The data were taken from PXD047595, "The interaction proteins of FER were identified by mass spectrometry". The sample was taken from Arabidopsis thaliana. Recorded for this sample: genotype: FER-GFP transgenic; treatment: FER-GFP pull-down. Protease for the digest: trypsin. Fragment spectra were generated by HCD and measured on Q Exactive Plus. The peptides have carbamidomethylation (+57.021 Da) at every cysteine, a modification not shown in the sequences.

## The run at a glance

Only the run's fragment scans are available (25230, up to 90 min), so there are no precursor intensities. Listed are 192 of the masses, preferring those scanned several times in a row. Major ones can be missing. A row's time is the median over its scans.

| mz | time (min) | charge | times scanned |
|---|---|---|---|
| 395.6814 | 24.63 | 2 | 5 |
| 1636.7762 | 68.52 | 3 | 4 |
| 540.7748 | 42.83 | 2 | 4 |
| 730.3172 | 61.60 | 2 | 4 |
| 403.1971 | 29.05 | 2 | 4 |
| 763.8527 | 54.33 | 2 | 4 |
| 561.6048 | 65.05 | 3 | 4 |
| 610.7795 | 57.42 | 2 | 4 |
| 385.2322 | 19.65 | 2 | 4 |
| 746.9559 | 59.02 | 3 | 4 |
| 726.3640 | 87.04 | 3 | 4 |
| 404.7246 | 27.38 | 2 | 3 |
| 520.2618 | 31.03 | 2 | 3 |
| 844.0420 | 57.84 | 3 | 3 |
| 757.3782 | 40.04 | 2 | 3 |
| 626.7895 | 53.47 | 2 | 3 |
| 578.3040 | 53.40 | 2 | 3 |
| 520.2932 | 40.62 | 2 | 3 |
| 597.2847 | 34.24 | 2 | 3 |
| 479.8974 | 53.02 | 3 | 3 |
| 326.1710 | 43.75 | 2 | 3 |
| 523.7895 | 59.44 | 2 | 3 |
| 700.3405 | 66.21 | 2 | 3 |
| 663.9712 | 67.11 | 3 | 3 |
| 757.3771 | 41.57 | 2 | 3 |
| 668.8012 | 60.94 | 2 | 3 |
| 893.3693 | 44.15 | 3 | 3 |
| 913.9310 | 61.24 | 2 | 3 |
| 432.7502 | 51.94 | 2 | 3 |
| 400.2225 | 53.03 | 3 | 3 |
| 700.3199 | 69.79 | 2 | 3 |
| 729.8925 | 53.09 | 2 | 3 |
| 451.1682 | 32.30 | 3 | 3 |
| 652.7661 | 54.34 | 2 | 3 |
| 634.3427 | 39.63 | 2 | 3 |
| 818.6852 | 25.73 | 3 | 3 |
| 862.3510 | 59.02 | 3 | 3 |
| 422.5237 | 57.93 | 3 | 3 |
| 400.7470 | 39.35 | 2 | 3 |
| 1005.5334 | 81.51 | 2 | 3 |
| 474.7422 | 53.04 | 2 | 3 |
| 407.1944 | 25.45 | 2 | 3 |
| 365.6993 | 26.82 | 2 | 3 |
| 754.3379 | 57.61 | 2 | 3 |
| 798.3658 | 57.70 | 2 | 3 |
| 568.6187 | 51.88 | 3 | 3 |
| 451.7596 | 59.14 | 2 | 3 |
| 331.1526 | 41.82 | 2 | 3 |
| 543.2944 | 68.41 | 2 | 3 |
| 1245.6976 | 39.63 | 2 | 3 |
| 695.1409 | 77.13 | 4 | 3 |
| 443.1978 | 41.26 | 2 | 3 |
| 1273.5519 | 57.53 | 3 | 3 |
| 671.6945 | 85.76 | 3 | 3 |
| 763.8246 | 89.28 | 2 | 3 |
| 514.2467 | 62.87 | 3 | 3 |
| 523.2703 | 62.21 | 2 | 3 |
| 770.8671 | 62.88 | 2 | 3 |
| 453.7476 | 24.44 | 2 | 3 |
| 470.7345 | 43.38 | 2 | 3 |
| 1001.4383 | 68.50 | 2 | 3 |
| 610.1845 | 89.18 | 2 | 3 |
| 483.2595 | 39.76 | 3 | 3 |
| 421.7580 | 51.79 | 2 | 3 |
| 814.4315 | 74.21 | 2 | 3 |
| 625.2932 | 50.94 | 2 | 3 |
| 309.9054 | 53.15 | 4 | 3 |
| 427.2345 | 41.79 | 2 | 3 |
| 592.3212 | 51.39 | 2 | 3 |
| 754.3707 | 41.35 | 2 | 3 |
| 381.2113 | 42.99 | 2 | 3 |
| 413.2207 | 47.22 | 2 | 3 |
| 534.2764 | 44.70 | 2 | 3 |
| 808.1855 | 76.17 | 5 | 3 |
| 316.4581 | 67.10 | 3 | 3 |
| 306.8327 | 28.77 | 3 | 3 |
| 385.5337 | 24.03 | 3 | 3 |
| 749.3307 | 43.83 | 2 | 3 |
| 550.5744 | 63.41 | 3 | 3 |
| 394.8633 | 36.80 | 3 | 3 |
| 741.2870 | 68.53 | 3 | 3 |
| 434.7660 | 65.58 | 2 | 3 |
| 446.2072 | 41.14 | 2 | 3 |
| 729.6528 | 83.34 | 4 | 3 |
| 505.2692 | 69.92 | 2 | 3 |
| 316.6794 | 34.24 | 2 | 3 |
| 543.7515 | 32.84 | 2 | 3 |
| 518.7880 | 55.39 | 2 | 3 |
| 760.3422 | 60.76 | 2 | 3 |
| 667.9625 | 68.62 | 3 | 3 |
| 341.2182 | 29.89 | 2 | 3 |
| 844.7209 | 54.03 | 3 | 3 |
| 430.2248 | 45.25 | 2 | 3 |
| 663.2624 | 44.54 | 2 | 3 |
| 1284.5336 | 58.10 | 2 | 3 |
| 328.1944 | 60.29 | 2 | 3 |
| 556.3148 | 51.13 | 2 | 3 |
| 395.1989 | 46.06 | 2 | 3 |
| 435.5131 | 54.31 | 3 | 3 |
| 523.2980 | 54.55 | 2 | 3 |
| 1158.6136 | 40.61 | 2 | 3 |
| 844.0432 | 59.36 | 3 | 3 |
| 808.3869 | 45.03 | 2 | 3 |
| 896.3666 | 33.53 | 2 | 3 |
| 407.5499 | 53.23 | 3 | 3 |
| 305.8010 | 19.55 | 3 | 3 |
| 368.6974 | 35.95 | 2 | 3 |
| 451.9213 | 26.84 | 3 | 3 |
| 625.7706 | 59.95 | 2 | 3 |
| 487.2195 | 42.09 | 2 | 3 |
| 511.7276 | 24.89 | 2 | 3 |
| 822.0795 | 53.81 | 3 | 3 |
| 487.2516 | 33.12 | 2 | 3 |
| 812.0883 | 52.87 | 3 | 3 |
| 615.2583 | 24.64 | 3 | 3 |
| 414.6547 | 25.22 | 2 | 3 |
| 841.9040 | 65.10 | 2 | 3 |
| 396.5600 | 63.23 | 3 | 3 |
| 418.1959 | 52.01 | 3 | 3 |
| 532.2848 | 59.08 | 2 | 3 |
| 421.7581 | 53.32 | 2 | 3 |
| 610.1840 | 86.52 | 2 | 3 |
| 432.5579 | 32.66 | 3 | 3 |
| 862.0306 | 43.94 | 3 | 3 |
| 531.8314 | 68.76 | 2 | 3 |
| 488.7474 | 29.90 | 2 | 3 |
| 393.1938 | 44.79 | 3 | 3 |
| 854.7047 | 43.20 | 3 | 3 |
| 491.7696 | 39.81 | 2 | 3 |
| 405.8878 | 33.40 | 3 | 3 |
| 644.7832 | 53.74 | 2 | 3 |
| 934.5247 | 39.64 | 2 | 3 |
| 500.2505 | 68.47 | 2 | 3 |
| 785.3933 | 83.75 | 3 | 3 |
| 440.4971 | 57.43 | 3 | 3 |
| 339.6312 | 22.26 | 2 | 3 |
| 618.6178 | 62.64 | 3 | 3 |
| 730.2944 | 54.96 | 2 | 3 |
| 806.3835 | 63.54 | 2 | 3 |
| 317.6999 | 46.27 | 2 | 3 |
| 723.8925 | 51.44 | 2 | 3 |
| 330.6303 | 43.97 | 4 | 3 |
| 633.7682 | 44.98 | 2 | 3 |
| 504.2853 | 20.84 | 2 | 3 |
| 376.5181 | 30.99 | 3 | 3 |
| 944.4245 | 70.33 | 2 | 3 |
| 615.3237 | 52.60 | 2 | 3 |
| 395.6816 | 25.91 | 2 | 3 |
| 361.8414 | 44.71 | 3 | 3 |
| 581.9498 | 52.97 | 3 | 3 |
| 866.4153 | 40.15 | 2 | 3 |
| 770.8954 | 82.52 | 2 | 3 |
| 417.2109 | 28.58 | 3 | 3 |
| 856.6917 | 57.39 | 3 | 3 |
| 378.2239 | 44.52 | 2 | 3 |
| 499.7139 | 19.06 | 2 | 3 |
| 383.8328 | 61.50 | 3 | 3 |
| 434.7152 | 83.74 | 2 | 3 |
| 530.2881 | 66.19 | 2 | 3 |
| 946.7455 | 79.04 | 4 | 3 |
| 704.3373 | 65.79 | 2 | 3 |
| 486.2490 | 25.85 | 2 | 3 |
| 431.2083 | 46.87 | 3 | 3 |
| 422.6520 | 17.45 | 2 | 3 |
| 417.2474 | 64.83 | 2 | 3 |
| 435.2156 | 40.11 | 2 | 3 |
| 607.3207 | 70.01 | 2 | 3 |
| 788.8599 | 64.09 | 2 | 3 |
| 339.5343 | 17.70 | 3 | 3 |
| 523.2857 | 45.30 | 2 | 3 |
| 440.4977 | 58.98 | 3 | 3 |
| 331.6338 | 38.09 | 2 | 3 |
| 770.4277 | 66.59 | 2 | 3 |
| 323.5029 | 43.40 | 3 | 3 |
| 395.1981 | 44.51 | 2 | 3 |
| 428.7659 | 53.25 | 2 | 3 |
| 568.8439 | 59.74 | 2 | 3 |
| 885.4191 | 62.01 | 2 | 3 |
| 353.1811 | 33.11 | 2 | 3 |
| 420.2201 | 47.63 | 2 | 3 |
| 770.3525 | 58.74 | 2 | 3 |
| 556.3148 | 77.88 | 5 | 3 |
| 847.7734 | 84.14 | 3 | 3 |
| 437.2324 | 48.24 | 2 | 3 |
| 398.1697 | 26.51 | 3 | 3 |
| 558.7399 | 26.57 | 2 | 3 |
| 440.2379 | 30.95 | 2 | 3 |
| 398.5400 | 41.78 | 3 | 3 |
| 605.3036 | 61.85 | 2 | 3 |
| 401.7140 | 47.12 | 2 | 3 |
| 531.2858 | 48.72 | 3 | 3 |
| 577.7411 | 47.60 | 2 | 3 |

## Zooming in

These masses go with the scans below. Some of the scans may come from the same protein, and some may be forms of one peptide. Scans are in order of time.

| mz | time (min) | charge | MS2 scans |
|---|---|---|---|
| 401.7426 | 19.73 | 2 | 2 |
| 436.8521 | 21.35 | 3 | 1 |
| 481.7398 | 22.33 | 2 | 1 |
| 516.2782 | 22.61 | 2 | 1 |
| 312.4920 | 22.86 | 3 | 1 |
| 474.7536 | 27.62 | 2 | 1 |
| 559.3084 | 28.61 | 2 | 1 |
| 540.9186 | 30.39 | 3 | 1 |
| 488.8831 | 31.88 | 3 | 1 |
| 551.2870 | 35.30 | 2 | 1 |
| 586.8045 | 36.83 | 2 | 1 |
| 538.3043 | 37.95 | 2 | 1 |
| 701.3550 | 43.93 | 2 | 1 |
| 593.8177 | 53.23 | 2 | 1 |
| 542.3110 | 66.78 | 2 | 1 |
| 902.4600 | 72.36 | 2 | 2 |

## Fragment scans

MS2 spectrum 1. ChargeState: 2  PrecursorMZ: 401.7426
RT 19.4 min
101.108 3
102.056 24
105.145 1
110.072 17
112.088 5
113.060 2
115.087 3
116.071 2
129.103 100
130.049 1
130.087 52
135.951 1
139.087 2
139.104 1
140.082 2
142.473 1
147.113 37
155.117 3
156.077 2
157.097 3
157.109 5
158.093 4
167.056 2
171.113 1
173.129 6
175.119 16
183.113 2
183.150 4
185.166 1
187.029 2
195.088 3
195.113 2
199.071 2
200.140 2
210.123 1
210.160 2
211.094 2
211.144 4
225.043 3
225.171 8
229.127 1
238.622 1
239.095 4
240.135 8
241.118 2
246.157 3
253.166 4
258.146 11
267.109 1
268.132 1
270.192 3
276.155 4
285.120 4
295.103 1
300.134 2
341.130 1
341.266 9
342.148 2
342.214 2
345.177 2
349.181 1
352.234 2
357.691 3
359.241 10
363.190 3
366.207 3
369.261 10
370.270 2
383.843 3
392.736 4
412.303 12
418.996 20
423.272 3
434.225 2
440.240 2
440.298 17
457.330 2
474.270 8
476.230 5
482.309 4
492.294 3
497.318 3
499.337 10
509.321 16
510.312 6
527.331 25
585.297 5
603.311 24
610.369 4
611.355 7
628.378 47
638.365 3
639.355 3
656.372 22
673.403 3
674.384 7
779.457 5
Candidate: RLVASEK
How sure: 99%
Annotated peaks: 129.10 y1-H2O, 130.09 y1-NH3, 628.38 a6, 147.11 y1, 527.33 b5, 102.06 imm. E, 656.37 b6, 440.30 b4, 509.32 b5-H2O, 412.30 a4, 258.15 y2-H2O, 499.34 a5, 369.26 b3, 341.27 a3, 112.09 imm. R-NH3, 253.17 b2-NH3, 392.74 precursor-H2O++, 276.16 y2, 101.11 imm. K, 363.19 y3, 270.19 b2, 423.27 b4-NH3, 638.37 b6-H2O, 434.23 y4, 352.23 b3-NH3, 345.18 y3-H2O, 171.11 internal-VA

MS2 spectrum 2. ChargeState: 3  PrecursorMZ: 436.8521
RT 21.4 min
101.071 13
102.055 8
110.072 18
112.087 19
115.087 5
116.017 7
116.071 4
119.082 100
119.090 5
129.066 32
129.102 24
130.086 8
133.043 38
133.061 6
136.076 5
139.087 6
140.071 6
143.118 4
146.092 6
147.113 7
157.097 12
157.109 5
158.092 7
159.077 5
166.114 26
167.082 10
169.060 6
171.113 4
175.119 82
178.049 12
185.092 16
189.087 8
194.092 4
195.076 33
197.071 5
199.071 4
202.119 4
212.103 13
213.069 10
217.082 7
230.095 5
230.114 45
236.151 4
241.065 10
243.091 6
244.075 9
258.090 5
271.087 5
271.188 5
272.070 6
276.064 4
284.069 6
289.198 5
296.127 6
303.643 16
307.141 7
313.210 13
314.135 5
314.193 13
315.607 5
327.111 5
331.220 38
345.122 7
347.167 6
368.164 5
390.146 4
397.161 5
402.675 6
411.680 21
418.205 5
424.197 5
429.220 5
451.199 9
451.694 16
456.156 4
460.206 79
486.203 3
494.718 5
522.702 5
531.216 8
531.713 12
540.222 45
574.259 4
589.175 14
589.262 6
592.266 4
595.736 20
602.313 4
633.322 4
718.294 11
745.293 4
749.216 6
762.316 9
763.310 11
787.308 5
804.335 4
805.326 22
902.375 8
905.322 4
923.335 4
Candidate: TQCPSECDRR
How sure: 99%
Annotated peaks: 175.12 y1, 460.21 y7++, 230.11 b2, 540.22 y8++, 331.22 y2, 133.04 imm. C(cam), 166.11 y2++, 805.33 y6-NH3, 411.68 y6++, 595.74 y9-NH3++, 112.09 imm. R-NH3, 451.69 y7-NH3++, 185.09 internal-PS, 303.64 y4++, 314.19 y2-NH3, 212.10 b2-H2O, 101.07 imm. Q, 313.21 y2-H2O, 531.71 y8-NH3++, 157.10 internal-PS-CO, 718.29 y5-NH3, 167.08 internal-PS-H2O, 451.20 y7-H2O++, 102.06 imm. E, 902.38 y7-NH3, 531.22 y8-H2O++, 189.09 internal-SE-CO, 307.14 y7+++, 217.08 internal-SE, 345.12 internal-CPS, 158.09 y1-NH3, 296.13 internal-PSE-H2O, 402.68 y6-H2O++, 429.22 y3-NH3, 230.10 internal-CP-CO, 258.09 internal-CP, 368.16 y5++, 314.14 internal-PSE, 157.11 y1-H2O, 327.11 internal-CPS-H2O, 804.34 y6-H2O, 390.15 b3, 199.07 internal-SE-H2O, 202.12 a2, 745.29 internal-PSECDR, 276.06 internal-CD

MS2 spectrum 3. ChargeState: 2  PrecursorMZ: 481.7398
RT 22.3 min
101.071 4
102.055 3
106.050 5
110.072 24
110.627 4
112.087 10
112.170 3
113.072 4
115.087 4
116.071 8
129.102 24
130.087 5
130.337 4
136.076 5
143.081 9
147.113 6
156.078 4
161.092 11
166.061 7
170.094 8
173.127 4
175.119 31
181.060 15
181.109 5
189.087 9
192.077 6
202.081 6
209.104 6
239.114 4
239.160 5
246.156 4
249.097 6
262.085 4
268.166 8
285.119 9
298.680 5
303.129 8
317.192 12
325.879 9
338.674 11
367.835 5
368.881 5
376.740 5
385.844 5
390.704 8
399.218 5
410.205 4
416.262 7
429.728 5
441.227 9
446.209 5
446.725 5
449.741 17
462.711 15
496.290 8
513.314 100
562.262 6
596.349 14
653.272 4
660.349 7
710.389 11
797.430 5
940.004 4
Candidate: TSNM(ox)PVAAR
How sure: 99%
Annotated peaks: 513.31 y5, 175.12 y1, 449.74 precursor-CH4SO++, 596.35 y6-CH4SO, 317.19 y3, 710.39 y7-CH4SO, 161.09 a2, 112.09 imm. R-NH3, 189.09 b2, 285.12 b3-H2O, 496.29 y5-NH3, 303.13 b3, 268.17 internal-PVA, 416.26 y4, 660.35 y6, 797.43 y8-CH4SO, 246.16 y2

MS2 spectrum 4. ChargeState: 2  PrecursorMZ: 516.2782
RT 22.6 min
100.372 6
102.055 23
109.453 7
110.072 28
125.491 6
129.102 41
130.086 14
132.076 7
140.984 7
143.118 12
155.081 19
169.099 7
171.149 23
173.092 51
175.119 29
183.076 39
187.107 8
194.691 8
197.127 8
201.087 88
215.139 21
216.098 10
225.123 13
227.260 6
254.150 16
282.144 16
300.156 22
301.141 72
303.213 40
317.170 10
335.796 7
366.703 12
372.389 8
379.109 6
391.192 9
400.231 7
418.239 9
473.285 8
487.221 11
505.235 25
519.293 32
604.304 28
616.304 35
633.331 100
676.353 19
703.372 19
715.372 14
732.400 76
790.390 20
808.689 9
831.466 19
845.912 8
Candidate: EAVVNTDRK
How sure: 99%
Annotated peaks: 633.33 y5, 201.09 b2, 732.40 y6, 173.09 a2, 129.10 y1-H2O, 303.21 y2, 183.08 b2-H2O, 616.30 y5-NH3, 519.29 y4, 102.06 a1, 300.16 b3, 831.47 y7, 282.14 b3-H2O, 130.09 y1-NH3, 715.37 y6-NH3, 366.70 y6++, 317.17 y5++, 216.10 internal-NT, 418.24 y3, 400.23 y3-H2O

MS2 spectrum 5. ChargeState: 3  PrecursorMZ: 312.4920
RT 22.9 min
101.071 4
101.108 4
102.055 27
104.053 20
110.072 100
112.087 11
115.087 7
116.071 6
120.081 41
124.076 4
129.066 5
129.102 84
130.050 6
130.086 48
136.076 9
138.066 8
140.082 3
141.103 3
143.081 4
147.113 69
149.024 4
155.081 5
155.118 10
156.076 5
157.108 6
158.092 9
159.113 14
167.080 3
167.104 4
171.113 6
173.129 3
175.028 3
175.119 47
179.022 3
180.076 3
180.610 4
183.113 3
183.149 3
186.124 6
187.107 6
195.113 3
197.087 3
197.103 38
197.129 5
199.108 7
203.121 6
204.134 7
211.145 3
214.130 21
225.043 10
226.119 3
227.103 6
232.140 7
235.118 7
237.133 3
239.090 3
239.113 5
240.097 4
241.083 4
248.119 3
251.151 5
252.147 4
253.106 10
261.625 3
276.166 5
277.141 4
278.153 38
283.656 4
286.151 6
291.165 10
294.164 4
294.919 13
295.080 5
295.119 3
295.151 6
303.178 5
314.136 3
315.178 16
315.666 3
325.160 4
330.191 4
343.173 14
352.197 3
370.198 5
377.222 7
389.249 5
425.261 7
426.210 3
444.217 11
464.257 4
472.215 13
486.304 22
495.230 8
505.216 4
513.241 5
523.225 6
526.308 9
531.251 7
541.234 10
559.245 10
Candidate: GREESVMK
How sure: 99%
Annotated peaks: 129.10 y1-H2O, 147.11 y1, 130.09 y1-NH3, 278.15 y2, 197.10 b2-NH3, 102.06 imm. E, 214.13 b2, 104.05 imm. M, 315.18 a3, 343.17 b3, 472.22 b4, 444.22 a4, 112.09 imm. R-NH3, 541.23 b5-H2O, 559.25 b5, 377.22 y3, 531.25 a5, 101.11 imm. K, 464.26 y4, 325.16 b3-H2O

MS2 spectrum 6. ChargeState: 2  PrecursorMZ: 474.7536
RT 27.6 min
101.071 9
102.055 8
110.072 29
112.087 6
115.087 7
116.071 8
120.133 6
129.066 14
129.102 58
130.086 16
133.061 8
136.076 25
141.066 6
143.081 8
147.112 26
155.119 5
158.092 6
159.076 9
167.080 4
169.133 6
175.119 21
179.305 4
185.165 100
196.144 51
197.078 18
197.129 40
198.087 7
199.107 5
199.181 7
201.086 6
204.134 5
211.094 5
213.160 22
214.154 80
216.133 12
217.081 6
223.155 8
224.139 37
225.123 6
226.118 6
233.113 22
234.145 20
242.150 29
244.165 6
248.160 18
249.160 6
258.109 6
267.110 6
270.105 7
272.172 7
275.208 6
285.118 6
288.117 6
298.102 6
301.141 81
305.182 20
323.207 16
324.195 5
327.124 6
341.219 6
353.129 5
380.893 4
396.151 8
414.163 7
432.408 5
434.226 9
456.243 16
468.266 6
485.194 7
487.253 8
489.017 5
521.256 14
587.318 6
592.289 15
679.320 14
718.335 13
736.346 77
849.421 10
Candidate: VLGSASEASK
How sure: 99%
Annotated peaks: 185.17 a2, 736.35 y8, 129.10 y1-H2O, 147.11 y1, 213.16 b2, 234.15 y2, 305.18 y3, 130.09 y1-NH3, 592.29 y6, 521.26 y5, 679.32 y7, 718.34 y8-H2O, 216.13 y2-H2O, 849.42 y9, 434.23 y4, 102.06 imm. E, 288.12 internal-ASE

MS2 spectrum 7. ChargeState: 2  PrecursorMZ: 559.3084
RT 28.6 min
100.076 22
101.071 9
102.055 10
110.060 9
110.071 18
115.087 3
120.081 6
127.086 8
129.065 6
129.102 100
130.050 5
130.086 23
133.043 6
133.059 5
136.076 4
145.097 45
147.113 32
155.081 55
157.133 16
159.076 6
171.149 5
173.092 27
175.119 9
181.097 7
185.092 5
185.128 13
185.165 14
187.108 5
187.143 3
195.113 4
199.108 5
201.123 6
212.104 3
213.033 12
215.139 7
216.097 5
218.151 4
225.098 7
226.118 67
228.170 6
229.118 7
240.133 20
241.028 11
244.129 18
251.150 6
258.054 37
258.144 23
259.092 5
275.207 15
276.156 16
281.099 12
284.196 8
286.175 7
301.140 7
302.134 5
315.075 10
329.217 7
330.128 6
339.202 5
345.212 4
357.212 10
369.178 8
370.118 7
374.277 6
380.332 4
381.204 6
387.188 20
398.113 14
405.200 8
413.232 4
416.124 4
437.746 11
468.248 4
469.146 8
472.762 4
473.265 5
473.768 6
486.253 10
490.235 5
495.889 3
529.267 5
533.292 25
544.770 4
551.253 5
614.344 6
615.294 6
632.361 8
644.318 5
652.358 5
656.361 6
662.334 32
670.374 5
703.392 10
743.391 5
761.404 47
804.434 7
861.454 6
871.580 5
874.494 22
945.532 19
Candidate: ATALVEKEEK
How sure: 99%
Annotated peaks: 129.10 y1-H2O, 226.12 b3-H2O, 155.08 b2-H2O, 761.40 y6, 145.10 a2, 147.11 y1, 662.33 y5, 173.09 b2, 533.29 y4, 258.14 y2-H2O, 130.09 y1-NH3, 874.49 y7, 387.19 y3-H2O, 945.53 y8, 244.13 b3, 157.13 internal-AL-CO, 276.16 y2, 185.13 internal-AL, 437.75 y7++, 357.21 b4, 102.06 imm. E, 486.25 b9++, 405.20 y3, 284.20 internal-ALV, 329.22 a4, 229.12 internal-VE, 286.18 internal-TAL, 201.12 internal-VE-CO, 381.20 y6++, 259.09 internal-EE, 339.20 b4-H2O, 644.32 y5-H2O, 473.27 y8++, 743.39 y6-H2O

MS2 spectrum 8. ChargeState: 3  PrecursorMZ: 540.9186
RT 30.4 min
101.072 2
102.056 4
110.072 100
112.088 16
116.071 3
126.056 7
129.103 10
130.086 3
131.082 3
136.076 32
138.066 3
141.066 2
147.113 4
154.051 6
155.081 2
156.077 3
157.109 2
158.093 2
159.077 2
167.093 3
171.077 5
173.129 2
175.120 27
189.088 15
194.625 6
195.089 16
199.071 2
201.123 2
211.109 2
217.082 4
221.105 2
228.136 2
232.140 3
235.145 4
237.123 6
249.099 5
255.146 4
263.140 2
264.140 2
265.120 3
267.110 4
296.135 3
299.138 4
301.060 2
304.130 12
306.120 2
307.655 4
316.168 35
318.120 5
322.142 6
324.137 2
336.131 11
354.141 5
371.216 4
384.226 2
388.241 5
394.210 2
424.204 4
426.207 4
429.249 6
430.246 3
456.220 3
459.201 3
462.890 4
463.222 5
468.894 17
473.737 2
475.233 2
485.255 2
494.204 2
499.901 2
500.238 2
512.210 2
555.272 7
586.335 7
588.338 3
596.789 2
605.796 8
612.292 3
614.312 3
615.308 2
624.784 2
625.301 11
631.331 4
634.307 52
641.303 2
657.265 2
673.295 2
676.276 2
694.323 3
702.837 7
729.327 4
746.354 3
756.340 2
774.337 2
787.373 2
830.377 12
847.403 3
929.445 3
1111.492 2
Candidate: SEHGTYVTDNEGRR
How sure: 99%
Annotated peaks: 110.07 imm. H, 634.31 y11++, 316.17 y5++, 136.08 imm. Y, 175.12 y1, 468.89 y12+++, 195.09 internal-HG, 112.09 imm. R-NH3, 189.09 a2, 304.13 internal-GTY-H2O, 830.38 y7-NH3, 625.30 y11-H2O++, 336.13 b3-H2O, 605.80 y10++, 555.27 y9++, 702.84 y12++, 194.63 y3++, 237.12 internal-TY-CO, 322.14 internal-GTY, 249.10 internal-EH-H2O, 354.14 b3, 388.24 y3, 424.20 y7++, 267.11 internal-EH, 217.08 b2, 307.66 y5-NH3++, 371.22 y3-NH3, 102.06 imm. E, 235.15 internal-YV-CO, 729.33 y6-NH3, 631.33 y5, 929.45 y8-NH3, 296.14 internal-HGT, 265.12 internal-TY, 131.08 internal-GT-CO, 167.09 internal-HG-CO, 746.35 y6, 694.32 y12-NH3++, 459.20 internal-HGTY, 847.40 y7, 159.08 internal-GT, 473.74 y8++, 157.11 y1-H2O, 756.34 b7-H2O, 494.20 b5-H2O, 596.79 y10-H2O++, 657.27 b6-H2O, 173.13 internal-VT-CO, 199.07 b2-H2O, 158.09 y1-NH3, 774.34 b7, 512.21 b5, 263.14 internal-YV, 141.07 internal-GT-H2O, 201.12 internal-VT

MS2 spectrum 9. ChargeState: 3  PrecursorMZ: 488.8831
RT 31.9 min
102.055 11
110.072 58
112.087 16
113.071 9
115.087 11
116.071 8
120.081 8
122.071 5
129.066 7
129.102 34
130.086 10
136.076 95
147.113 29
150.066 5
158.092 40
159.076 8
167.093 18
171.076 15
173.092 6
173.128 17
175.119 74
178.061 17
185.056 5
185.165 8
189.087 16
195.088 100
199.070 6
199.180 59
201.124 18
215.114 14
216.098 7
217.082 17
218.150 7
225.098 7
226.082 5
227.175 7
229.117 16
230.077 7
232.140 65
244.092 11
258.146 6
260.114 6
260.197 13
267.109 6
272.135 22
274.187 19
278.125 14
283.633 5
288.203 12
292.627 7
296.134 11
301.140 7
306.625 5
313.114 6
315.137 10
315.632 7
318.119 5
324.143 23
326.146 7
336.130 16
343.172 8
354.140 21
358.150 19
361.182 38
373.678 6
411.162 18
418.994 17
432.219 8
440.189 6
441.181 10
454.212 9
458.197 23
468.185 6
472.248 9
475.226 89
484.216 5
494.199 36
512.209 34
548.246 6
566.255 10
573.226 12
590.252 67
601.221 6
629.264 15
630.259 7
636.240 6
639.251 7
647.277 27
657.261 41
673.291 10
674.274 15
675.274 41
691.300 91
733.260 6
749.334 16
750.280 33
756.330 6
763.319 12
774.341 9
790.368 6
Against scan 8, this peptide measures about 156.11 Da lighter. Shared peaks include that scan's b2, b3, b5, b7 and y1. Shifted by that mass: scan 8's y3 to 232.14 (y2 here), y5 to 475.23 (y4 here), y6 to 590.25 (y5 here), y7 to 691.30 (y6 here).
Candidate: SEHGTYVTDNEGR
How sure: 99%
Annotated peaks: 195.09 internal-HG, 136.08 imm. Y, 691.30 y6, 475.23 y4, 175.12 y1, 590.25 y5, 232.14 y2, 110.07 imm. H, 675.27 b6, 657.26 b6-H2O, 158.09 y1-NH3, 361.18 y3, 494.20 b5-H2O, 512.21 b5, 647.28 a6, 458.20 y4-NH3, 354.14 b3, 201.12 internal-VT, 167.09 internal-HG-CO, 411.16 b4, 217.08 b2, 173.13 internal-VT-CO, 189.09 a2, 336.13 b3-H2O, 112.09 imm. R-NH3, 674.27 y6-NH3, 215.11 y2-NH3, 278.13 internal-HGT-H2O, 573.23 y5-NH3, 102.06 imm. E, 296.13 internal-HGT, 244.09 internal-NE, 673.29 y6-H2O, 774.34 b7, 159.08 internal-GT, 343.17 y3-H2O, 326.15 a3, 216.10 internal-NE-CO, 230.08 internal-DN, 267.11 internal-EH, 756.33 b7-H2O, 790.37 y7, 199.07 b2-H2O, 484.22 a5, 226.08 internal-NE-H2O

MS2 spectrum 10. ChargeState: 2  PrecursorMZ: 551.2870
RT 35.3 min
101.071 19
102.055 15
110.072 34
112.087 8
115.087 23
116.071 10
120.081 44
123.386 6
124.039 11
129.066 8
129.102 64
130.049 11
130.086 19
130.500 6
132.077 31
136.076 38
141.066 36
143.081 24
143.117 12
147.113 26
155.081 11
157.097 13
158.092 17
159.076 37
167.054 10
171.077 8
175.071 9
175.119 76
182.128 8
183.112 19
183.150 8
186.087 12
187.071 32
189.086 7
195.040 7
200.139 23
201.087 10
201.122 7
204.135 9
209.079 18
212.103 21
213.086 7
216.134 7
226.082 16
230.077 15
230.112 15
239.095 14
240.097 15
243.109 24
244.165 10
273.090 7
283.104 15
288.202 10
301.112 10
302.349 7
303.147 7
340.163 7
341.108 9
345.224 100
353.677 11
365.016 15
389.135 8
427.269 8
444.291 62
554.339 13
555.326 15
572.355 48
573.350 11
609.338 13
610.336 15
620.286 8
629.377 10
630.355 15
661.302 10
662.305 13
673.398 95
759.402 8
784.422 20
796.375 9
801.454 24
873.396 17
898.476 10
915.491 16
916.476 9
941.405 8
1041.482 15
Candidate: ADNQTQVGIR
How sure: 99%
Annotated peaks: 345.22 y3, 673.40 y6, 175.12 y1, 444.29 y4, 572.36 y5, 159.08 a2, 187.07 b2, 801.45 y7, 784.42 y7-NH3, 101.07 imm. Q, 158.09 y1-NH3, 915.49 y8, 555.33 y5-NH3, 283.10 b3-H2O, 288.20 y2, 898.48 y8-NH3, 301.11 b3, 112.09 imm. R-NH3, 427.27 y4-NH3

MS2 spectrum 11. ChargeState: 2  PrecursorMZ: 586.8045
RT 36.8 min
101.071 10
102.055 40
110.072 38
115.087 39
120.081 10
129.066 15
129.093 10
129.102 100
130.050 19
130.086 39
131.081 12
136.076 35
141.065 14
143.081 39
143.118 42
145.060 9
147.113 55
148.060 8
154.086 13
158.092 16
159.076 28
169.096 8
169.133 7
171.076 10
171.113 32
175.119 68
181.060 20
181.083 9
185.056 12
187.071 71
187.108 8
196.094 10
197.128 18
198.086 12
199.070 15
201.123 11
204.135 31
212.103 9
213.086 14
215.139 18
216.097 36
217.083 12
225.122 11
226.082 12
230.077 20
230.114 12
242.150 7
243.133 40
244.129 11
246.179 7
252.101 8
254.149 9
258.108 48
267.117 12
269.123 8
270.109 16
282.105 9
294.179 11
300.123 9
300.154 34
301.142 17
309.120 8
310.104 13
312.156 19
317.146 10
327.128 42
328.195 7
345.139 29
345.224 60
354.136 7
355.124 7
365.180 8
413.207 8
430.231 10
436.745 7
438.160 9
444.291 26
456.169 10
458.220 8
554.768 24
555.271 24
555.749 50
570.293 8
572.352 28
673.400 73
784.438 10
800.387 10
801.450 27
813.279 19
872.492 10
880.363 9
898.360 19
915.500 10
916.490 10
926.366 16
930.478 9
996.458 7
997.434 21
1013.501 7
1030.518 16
Compared with scan 10, the neutral mass is about 71.03 Da heavier. Recurring here: that scan's y1, y3, y4, y5, y6, y7 and y8. Shifted by that mass: scan 10's b2 to 258.11 (b3 here).
Candidate: AADNQTQVGIR
How sure: 99%
Annotated peaks: 673.40 y6, 175.12 y1, 345.22 y3, 258.11 b3, 143.08 b2, 115.09 a2, 572.35 y5, 801.45 y7, 444.29 y4, 1030.52 y9, 158.09 y1-NH3, 230.11 a3, 915.50 y8, 784.44 y7-NH3, 101.07 imm. Q, 328.20 y3-NH3, 354.14 b4-H2O, 355.12 b4-NH3, 1013.50 y9-NH3

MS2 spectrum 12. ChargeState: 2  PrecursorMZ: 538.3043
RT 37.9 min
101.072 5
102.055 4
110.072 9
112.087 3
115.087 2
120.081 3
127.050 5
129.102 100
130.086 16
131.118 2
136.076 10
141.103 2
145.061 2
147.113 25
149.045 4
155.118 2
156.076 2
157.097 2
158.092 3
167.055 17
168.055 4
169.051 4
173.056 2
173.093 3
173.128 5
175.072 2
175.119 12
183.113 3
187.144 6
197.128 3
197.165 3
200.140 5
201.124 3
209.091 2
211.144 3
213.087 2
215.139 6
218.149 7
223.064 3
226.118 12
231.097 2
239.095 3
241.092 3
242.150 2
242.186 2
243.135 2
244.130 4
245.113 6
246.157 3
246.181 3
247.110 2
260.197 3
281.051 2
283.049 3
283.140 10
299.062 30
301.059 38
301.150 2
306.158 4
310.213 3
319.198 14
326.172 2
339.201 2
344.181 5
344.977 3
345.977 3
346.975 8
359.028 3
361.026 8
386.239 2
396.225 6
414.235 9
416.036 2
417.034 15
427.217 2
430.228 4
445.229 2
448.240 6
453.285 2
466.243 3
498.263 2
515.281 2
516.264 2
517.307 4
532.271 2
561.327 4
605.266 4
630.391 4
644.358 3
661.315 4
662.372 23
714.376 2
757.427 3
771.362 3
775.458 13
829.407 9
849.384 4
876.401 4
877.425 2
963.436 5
Candidate: GDKITLETAK
How sure: 99%
Annotated peaks: 129.10 y1-H2O, 147.11 y1, 662.37 y6, 130.09 y1-NH3, 319.20 y3, 775.46 y7, 283.14 b3-H2O, 414.24 b4, 218.15 y2, 396.23 b4-H2O, 448.24 y4, 344.18 internal-TLE, 200.14 y2-H2O, 561.33 y5, 102.06 imm. E, 430.23 y4-H2O, 201.12 y2-NH3, 644.36 y6-H2O, 173.06 b2, 301.15 b3, 145.06 a2, 445.23 internal-TLET, 326.17 internal-TLE-H2O, 515.28 b5, 386.24 a4

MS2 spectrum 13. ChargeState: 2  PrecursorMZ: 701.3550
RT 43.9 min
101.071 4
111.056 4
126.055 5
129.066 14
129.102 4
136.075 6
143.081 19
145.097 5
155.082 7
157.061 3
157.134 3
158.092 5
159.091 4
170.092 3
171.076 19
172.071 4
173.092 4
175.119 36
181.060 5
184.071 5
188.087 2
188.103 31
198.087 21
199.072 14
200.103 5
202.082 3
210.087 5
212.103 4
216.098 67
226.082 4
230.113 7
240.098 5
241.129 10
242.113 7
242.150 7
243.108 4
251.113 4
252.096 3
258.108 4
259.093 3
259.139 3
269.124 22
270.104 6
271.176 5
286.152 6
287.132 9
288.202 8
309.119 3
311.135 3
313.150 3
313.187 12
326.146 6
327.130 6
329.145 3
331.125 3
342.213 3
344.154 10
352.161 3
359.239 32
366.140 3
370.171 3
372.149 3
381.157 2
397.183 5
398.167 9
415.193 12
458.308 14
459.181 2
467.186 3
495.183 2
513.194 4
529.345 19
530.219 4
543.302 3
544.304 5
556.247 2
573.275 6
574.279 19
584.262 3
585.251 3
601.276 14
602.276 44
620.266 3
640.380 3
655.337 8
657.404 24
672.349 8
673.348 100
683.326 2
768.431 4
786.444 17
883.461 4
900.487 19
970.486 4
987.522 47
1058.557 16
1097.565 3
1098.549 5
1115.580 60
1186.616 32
Candidate: NTAGASNEQAVALR
How sure: 99%
Annotated peaks: 216.10 b2, 1115.58 y11, 987.52 y9, 175.12 y1, 1186.62 y12, 359.24 y3, 188.10 a2, 657.40 y6, 269.12 b3-H2O, 198.09 b2-H2O, 529.35 y5, 900.49 y8, 786.44 y7, 1058.56 y10, 458.31 y4, 129.07 internal-AG, 199.07 b2-NH3, 415.19 b5, 344.15 b4, 287.13 b3, 398.17 b5-NH3, 288.20 y2, 155.08 internal-TA-H2O, 230.11 internal-TAG, 242.15 internal-AVA, 327.13 b4-NH3, 326.15 b4-H2O, 397.18 b5-H2O, 1098.55 y11-NH3, 240.10 internal-EQ-H2O, 145.10 internal-TA-CO, 200.10 internal-QA, 158.09 y1-NH3, 184.07 internal-SN-H2O, 271.18 y2-NH3, 970.49 y9-NH3, 173.09 internal-TA, 883.46 y8-NH3, 258.11 internal-EQ, 768.43 y7-H2O, 101.07 imm. Q, 212.10 internal-TAG-H2O, 202.08 internal-SN, 372.15 internal-NEQ, 331.13 internal-SNE, 640.38 y6-NH3, 342.21 y3-NH3, 311.14 internal-EQA-H2O, 329.15 internal-EQA, 1097.57 y11-H2O, 259.14 a3, 459.18 internal-SNEQ

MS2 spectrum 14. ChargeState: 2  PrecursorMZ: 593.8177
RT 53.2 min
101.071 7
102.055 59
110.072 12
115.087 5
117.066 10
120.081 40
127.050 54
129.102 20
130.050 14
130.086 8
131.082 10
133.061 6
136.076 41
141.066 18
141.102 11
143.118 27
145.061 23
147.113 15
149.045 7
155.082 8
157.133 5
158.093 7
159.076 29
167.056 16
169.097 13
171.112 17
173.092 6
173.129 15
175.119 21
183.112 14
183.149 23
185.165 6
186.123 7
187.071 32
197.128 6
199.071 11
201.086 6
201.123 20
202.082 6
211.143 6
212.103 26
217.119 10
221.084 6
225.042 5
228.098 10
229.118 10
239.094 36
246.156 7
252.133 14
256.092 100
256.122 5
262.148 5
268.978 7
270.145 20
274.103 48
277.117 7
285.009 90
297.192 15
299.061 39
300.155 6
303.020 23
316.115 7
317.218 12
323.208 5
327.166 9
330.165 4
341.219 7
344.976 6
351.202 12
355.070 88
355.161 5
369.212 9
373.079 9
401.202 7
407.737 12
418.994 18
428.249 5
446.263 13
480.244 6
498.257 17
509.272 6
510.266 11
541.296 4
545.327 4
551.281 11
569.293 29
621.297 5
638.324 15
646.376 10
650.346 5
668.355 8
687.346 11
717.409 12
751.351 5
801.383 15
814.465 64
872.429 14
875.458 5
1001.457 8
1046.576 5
Candidate: GSEVPATVEAVK
How sure: 99%
Annotated peaks: 256.09 b3-H2O, 814.47 y8, 102.06 imm. E, 127.05 b2-H2O, 274.10 b3, 569.29 internal-PATVEA, 145.06 b2, 270.15 internal-PAT, 129.10 y1-H2O, 498.26 internal-PATVE, 147.11 y1, 252.13 internal-PAT-H2O, 446.26 y4, 717.41 y7, 407.74 y8++, 317.22 y3, 646.38 y6, 117.07 a2, 369.21 internal-VPAT, 130.09 y1-NH3, 401.20 internal-ATVE, 300.16 internal-VEA, 428.25 y4-H2O, 355.16 b4-H2O, 330.17 internal-TVE, 545.33 y5

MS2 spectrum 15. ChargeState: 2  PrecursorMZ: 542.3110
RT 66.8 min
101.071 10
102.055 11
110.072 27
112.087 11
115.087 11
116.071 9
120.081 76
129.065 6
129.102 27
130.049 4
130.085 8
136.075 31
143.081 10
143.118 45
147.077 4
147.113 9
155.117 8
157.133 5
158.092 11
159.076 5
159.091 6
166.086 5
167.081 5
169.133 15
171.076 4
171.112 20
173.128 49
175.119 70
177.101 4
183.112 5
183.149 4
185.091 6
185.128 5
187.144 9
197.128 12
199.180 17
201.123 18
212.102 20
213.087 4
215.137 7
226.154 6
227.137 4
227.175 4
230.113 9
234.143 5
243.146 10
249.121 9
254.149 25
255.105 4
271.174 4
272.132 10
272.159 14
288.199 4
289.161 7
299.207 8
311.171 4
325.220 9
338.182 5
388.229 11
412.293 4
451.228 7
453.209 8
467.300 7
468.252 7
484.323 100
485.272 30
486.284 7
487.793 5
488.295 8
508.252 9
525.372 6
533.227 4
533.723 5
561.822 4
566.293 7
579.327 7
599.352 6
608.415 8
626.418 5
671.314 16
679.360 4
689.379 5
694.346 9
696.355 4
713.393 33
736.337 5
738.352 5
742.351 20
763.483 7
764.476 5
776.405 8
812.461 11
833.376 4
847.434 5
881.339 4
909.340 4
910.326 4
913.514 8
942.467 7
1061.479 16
Candidate: GLTVNDPVLR
How sure: 99%
Annotated peaks: 484.32 y4, 175.12 y1, 143.12 a2, 713.39 y6, 485.27 b5, 254.15 b3-H2O, 171.11 b2, 272.16 b3, 112.09 imm. R-NH3, 812.46 y7, 158.09 y1-NH3, 913.51 y8, 467.30 y4-NH3, 599.35 y5, 288.20 y2, 271.17 y2-NH3

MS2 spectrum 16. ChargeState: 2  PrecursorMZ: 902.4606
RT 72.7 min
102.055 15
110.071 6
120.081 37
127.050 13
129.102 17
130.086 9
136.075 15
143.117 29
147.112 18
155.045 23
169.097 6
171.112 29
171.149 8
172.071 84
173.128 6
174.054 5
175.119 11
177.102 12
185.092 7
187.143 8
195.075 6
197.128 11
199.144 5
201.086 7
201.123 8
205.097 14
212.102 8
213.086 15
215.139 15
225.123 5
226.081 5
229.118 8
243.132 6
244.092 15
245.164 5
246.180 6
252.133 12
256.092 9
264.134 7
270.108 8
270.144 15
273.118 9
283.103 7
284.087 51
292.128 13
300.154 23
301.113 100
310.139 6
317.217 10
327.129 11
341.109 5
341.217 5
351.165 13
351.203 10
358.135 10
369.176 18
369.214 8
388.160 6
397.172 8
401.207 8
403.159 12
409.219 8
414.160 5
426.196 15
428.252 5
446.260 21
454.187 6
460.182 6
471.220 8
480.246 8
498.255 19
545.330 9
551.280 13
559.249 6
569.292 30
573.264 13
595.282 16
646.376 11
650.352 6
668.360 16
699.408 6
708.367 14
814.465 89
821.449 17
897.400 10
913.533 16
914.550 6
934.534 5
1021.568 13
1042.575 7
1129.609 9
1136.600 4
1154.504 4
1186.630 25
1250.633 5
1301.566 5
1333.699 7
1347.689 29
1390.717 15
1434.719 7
Relative to scan 14, this peptide measures about 617.29 Da heavier. The peaks in common include scan 14's y1, y3, y4, y5, y6 and y8.
Candidate: GNEIGFGSEVPATVEAVK
How sure: 99%
Annotated peaks: 301.11 b3, 814.47 y8, 172.07 b2, 284.09 b3-NH3, 120.08 imm. F, 569.29 internal-PATVEA, 171.11 internal-IG, 143.12 internal-IG-CO, 1186.63 y12, 155.05 b2-NH3, 300.15 internal-EIG, 446.26 y4, 498.26 internal-PATVE, 147.11 y1, 129.10 y1-H2O, 913.53 y9, 244.09 internal-NE, 270.14 internal-PAT, 215.14 internal-EI-CO, 102.06 imm. E, 1390.72 y14, 205.10 internal-GF, 292.13 internal-FGS, 177.10 internal-GF-CO, 252.13 internal-PAT-H2O, 646.38 y6, 197.13 internal-VP, 317.22 y3, 545.33 y5, 273.12 a3, 1129.61 y11, 130.09 y1-NH3, 229.12 internal-EV, 471.22 b5, 369.21 internal-VPAT, 397.17 b4-NH3, 201.12 internal-TV, 201.09 internal-EA, 1333.70 y13, 283.10 b3-H2O, 1042.58 y10, 169.10 internal-PA, 454.19 b5-NH3, 243.13 internal-EI, 699.41 y7-H2O, 173.13 internal-TV-CO, 246.18 y2, 226.08 internal-NE-H2O, 428.25 y4-H2O, 225.12 internal-EI-H2O

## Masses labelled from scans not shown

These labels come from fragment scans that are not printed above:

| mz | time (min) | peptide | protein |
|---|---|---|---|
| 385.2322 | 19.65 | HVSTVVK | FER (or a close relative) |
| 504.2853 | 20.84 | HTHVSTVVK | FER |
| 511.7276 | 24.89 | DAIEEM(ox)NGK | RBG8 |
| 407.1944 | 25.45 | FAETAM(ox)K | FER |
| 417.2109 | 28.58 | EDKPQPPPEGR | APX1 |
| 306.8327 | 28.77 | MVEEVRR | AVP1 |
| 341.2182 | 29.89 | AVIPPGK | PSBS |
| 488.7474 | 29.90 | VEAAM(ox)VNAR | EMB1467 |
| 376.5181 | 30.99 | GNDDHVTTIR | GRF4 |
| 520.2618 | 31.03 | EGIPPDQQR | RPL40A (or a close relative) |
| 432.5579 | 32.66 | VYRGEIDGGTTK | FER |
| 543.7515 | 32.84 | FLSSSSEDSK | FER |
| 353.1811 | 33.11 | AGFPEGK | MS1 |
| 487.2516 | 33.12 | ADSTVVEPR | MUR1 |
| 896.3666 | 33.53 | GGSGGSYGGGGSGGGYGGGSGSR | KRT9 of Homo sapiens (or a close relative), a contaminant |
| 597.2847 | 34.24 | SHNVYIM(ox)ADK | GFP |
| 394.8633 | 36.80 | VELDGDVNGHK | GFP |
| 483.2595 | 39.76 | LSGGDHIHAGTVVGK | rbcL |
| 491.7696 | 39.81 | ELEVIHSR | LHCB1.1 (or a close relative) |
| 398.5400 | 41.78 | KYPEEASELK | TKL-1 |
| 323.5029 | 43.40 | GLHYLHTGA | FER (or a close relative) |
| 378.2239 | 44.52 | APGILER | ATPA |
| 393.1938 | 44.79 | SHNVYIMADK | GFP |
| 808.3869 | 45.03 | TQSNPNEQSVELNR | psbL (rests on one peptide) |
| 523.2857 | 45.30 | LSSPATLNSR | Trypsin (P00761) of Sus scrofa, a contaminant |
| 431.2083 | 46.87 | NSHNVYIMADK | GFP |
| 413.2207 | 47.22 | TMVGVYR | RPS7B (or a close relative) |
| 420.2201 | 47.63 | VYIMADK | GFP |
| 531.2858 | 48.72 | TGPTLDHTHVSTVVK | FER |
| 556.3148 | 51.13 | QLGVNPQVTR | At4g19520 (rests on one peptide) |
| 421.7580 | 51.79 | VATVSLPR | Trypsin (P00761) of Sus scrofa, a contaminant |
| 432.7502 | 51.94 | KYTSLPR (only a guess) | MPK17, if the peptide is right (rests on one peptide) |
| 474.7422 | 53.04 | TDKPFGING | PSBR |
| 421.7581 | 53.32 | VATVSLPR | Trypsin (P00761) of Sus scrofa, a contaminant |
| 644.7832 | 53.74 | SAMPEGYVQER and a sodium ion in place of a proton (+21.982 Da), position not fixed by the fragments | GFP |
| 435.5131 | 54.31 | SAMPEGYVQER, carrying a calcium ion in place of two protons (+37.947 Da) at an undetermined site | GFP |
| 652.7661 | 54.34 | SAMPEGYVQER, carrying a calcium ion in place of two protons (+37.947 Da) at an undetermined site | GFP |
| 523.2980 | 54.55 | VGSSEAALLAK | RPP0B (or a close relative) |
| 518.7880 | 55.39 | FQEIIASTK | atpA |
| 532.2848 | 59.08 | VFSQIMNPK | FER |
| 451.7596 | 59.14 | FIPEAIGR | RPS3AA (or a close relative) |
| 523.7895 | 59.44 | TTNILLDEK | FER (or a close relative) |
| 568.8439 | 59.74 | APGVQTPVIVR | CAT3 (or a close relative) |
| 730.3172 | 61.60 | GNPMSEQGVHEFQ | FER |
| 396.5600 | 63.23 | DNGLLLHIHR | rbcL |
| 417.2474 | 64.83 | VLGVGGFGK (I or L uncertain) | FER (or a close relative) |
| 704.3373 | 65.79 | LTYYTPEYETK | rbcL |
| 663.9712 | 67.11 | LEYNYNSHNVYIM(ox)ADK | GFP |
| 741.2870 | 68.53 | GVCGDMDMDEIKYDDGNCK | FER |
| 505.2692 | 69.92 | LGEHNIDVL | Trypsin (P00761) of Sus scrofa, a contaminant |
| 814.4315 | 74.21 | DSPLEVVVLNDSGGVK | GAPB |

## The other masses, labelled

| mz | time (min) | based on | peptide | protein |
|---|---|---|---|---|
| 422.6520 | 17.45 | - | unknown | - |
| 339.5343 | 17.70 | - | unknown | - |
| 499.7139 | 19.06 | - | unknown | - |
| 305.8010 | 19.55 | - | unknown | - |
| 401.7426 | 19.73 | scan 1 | RLVASEK | At2g30620 |
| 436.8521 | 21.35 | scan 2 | TQCPSECDRR | GASA4 |
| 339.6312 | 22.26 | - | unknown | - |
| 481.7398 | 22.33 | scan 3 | TSNM(ox)PVAAR | VHA-A |
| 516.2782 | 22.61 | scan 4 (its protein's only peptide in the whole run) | EAVVNTDRK | hypothetical protein (A0A178UIU7) (rests on one peptide) |
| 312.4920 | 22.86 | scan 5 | GREESVMK | VHA-A |
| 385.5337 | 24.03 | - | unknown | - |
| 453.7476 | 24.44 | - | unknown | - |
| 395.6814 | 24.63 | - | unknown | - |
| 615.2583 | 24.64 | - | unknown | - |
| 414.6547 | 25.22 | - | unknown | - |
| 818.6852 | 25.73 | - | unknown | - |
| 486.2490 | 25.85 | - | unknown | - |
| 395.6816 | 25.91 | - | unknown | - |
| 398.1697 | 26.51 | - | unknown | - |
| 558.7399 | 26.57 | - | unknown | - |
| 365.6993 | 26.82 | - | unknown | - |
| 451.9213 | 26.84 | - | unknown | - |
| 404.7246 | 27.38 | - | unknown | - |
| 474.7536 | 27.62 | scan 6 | VLGSASEASK | PME17 |
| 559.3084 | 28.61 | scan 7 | ATALVEKEEK | ZEP |
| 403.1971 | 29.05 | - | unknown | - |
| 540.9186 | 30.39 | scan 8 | SEHGTYVTDNEGRR | ZEP |
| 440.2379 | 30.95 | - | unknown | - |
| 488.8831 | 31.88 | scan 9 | SEHGTYVTDNEGR | ZEP |
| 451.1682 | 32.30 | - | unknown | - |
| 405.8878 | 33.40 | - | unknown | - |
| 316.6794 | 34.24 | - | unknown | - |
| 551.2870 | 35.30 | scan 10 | ADNQTQVGIR | HSP70-10 |
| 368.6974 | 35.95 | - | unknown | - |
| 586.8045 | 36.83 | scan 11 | AADNQTQVGIR | HSP70-10 |
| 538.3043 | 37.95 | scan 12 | GDKITLETAK | VHA-A |
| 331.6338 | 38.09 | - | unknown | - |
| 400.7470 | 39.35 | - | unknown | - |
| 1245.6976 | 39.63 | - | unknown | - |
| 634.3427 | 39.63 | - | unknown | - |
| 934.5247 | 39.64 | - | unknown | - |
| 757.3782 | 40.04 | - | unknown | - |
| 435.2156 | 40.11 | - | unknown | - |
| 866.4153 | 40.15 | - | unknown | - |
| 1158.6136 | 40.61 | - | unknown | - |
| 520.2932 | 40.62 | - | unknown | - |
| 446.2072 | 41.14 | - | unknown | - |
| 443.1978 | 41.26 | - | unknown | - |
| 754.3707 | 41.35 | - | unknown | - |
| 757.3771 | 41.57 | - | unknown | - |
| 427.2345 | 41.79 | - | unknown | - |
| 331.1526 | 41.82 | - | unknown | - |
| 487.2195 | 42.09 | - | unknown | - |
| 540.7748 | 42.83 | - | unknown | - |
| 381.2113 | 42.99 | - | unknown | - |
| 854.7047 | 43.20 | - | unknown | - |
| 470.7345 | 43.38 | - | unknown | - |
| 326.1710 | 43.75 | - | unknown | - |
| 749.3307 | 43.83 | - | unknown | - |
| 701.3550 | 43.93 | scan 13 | NTAGASNEQAVALR | PME17 |
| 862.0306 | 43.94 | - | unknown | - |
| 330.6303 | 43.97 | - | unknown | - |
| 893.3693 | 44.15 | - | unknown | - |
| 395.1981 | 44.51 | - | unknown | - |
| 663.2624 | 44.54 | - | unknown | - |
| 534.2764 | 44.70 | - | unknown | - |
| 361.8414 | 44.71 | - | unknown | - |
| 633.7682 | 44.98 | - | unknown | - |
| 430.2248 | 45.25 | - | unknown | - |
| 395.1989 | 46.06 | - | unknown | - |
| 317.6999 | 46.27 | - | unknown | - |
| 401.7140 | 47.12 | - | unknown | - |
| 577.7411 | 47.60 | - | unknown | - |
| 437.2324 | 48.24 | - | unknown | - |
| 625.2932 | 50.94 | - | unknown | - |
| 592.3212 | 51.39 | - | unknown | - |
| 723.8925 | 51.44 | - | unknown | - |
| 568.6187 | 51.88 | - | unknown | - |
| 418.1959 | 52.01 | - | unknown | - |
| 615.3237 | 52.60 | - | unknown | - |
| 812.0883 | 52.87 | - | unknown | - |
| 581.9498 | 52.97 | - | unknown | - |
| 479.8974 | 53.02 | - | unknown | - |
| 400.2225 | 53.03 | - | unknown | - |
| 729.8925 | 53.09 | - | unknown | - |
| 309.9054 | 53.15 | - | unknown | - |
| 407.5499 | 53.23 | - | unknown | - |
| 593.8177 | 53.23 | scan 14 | GSEVPATVEAVK | UCR1-1 (or a close relative) |
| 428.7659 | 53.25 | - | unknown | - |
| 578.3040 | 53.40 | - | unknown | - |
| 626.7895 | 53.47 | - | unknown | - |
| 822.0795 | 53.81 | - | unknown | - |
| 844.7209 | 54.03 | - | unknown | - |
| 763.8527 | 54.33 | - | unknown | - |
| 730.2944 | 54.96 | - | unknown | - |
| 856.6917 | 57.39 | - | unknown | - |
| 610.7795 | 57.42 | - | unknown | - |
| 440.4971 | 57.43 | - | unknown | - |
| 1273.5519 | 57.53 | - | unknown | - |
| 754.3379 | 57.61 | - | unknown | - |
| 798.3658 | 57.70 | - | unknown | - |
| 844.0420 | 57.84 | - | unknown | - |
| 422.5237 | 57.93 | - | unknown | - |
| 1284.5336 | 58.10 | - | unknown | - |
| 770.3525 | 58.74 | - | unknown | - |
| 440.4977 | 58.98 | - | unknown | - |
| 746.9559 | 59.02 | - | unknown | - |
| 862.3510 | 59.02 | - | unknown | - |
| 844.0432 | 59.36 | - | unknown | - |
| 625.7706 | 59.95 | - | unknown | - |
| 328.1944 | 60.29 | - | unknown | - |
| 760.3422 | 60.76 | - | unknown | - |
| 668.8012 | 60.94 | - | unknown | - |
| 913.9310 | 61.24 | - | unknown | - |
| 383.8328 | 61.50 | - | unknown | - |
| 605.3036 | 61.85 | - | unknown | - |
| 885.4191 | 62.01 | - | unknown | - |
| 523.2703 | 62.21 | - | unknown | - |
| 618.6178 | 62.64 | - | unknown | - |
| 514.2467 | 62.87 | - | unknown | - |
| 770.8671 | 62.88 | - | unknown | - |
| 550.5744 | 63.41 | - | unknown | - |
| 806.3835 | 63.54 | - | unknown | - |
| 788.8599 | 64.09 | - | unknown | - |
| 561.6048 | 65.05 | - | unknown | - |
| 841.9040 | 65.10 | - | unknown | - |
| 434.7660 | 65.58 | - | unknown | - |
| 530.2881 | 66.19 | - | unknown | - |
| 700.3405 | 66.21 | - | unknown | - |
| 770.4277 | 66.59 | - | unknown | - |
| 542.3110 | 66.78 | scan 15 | GLTVNDPVLR | VHA-A |
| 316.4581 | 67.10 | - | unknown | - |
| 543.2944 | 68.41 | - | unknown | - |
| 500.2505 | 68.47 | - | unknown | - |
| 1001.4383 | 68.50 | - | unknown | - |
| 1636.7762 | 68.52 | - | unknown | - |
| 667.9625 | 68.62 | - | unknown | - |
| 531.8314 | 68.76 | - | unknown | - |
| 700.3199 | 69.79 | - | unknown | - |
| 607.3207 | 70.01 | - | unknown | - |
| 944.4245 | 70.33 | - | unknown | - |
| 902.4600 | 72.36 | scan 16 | GNEIGFGSEVPATVEAVK | UCR1-1 (or a close relative) |
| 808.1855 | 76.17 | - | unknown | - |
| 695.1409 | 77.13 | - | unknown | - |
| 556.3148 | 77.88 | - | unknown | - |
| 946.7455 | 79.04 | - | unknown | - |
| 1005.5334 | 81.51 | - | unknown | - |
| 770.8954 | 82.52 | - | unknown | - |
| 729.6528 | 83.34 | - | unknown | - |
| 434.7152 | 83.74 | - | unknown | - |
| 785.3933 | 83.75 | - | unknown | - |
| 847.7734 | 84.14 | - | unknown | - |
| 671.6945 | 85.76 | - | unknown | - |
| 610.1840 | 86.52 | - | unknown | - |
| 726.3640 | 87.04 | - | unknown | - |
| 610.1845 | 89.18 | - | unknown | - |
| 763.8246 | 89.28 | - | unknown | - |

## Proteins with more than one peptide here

- Scans 3, 5, 12 and 15: 4 peptides of V-type proton ATPase catalytic subunit A (VHA-A, O23654). These scans cover residues 75-84, 303-310, 318-326 and 507-516 of its 623 residues.
- Scans 6 and 13: 2 peptides of Probable pectinesterase/pectinesterase inhibitor 17 (PME17, O22149). These scans cover residues 299-312 and 479-488 of its 511 residues.
- Scans 7, 8 and 9: 3 peptides of Zeaxanthin epoxidase, chloroplastic (ZEP, Q9FGC7). These scans cover residues 61-70 and 601-614 of its 667 residues.
- Scans 10 and 11: 2 peptides of Heat shock 70 kDa protein 10, mitochondrial (HSP70-10, Q9LDZ0). These scans cover residues 478-488 of its 682 residues.
- Scans 14 and 16: 2 peptides of Cytochrome b-c1 complex subunit Rieske-1, mitochondrial (UCR1-1, Q94JS0). These scans cover residues 68-85 of its 272 residues. Each could also come from a close relative.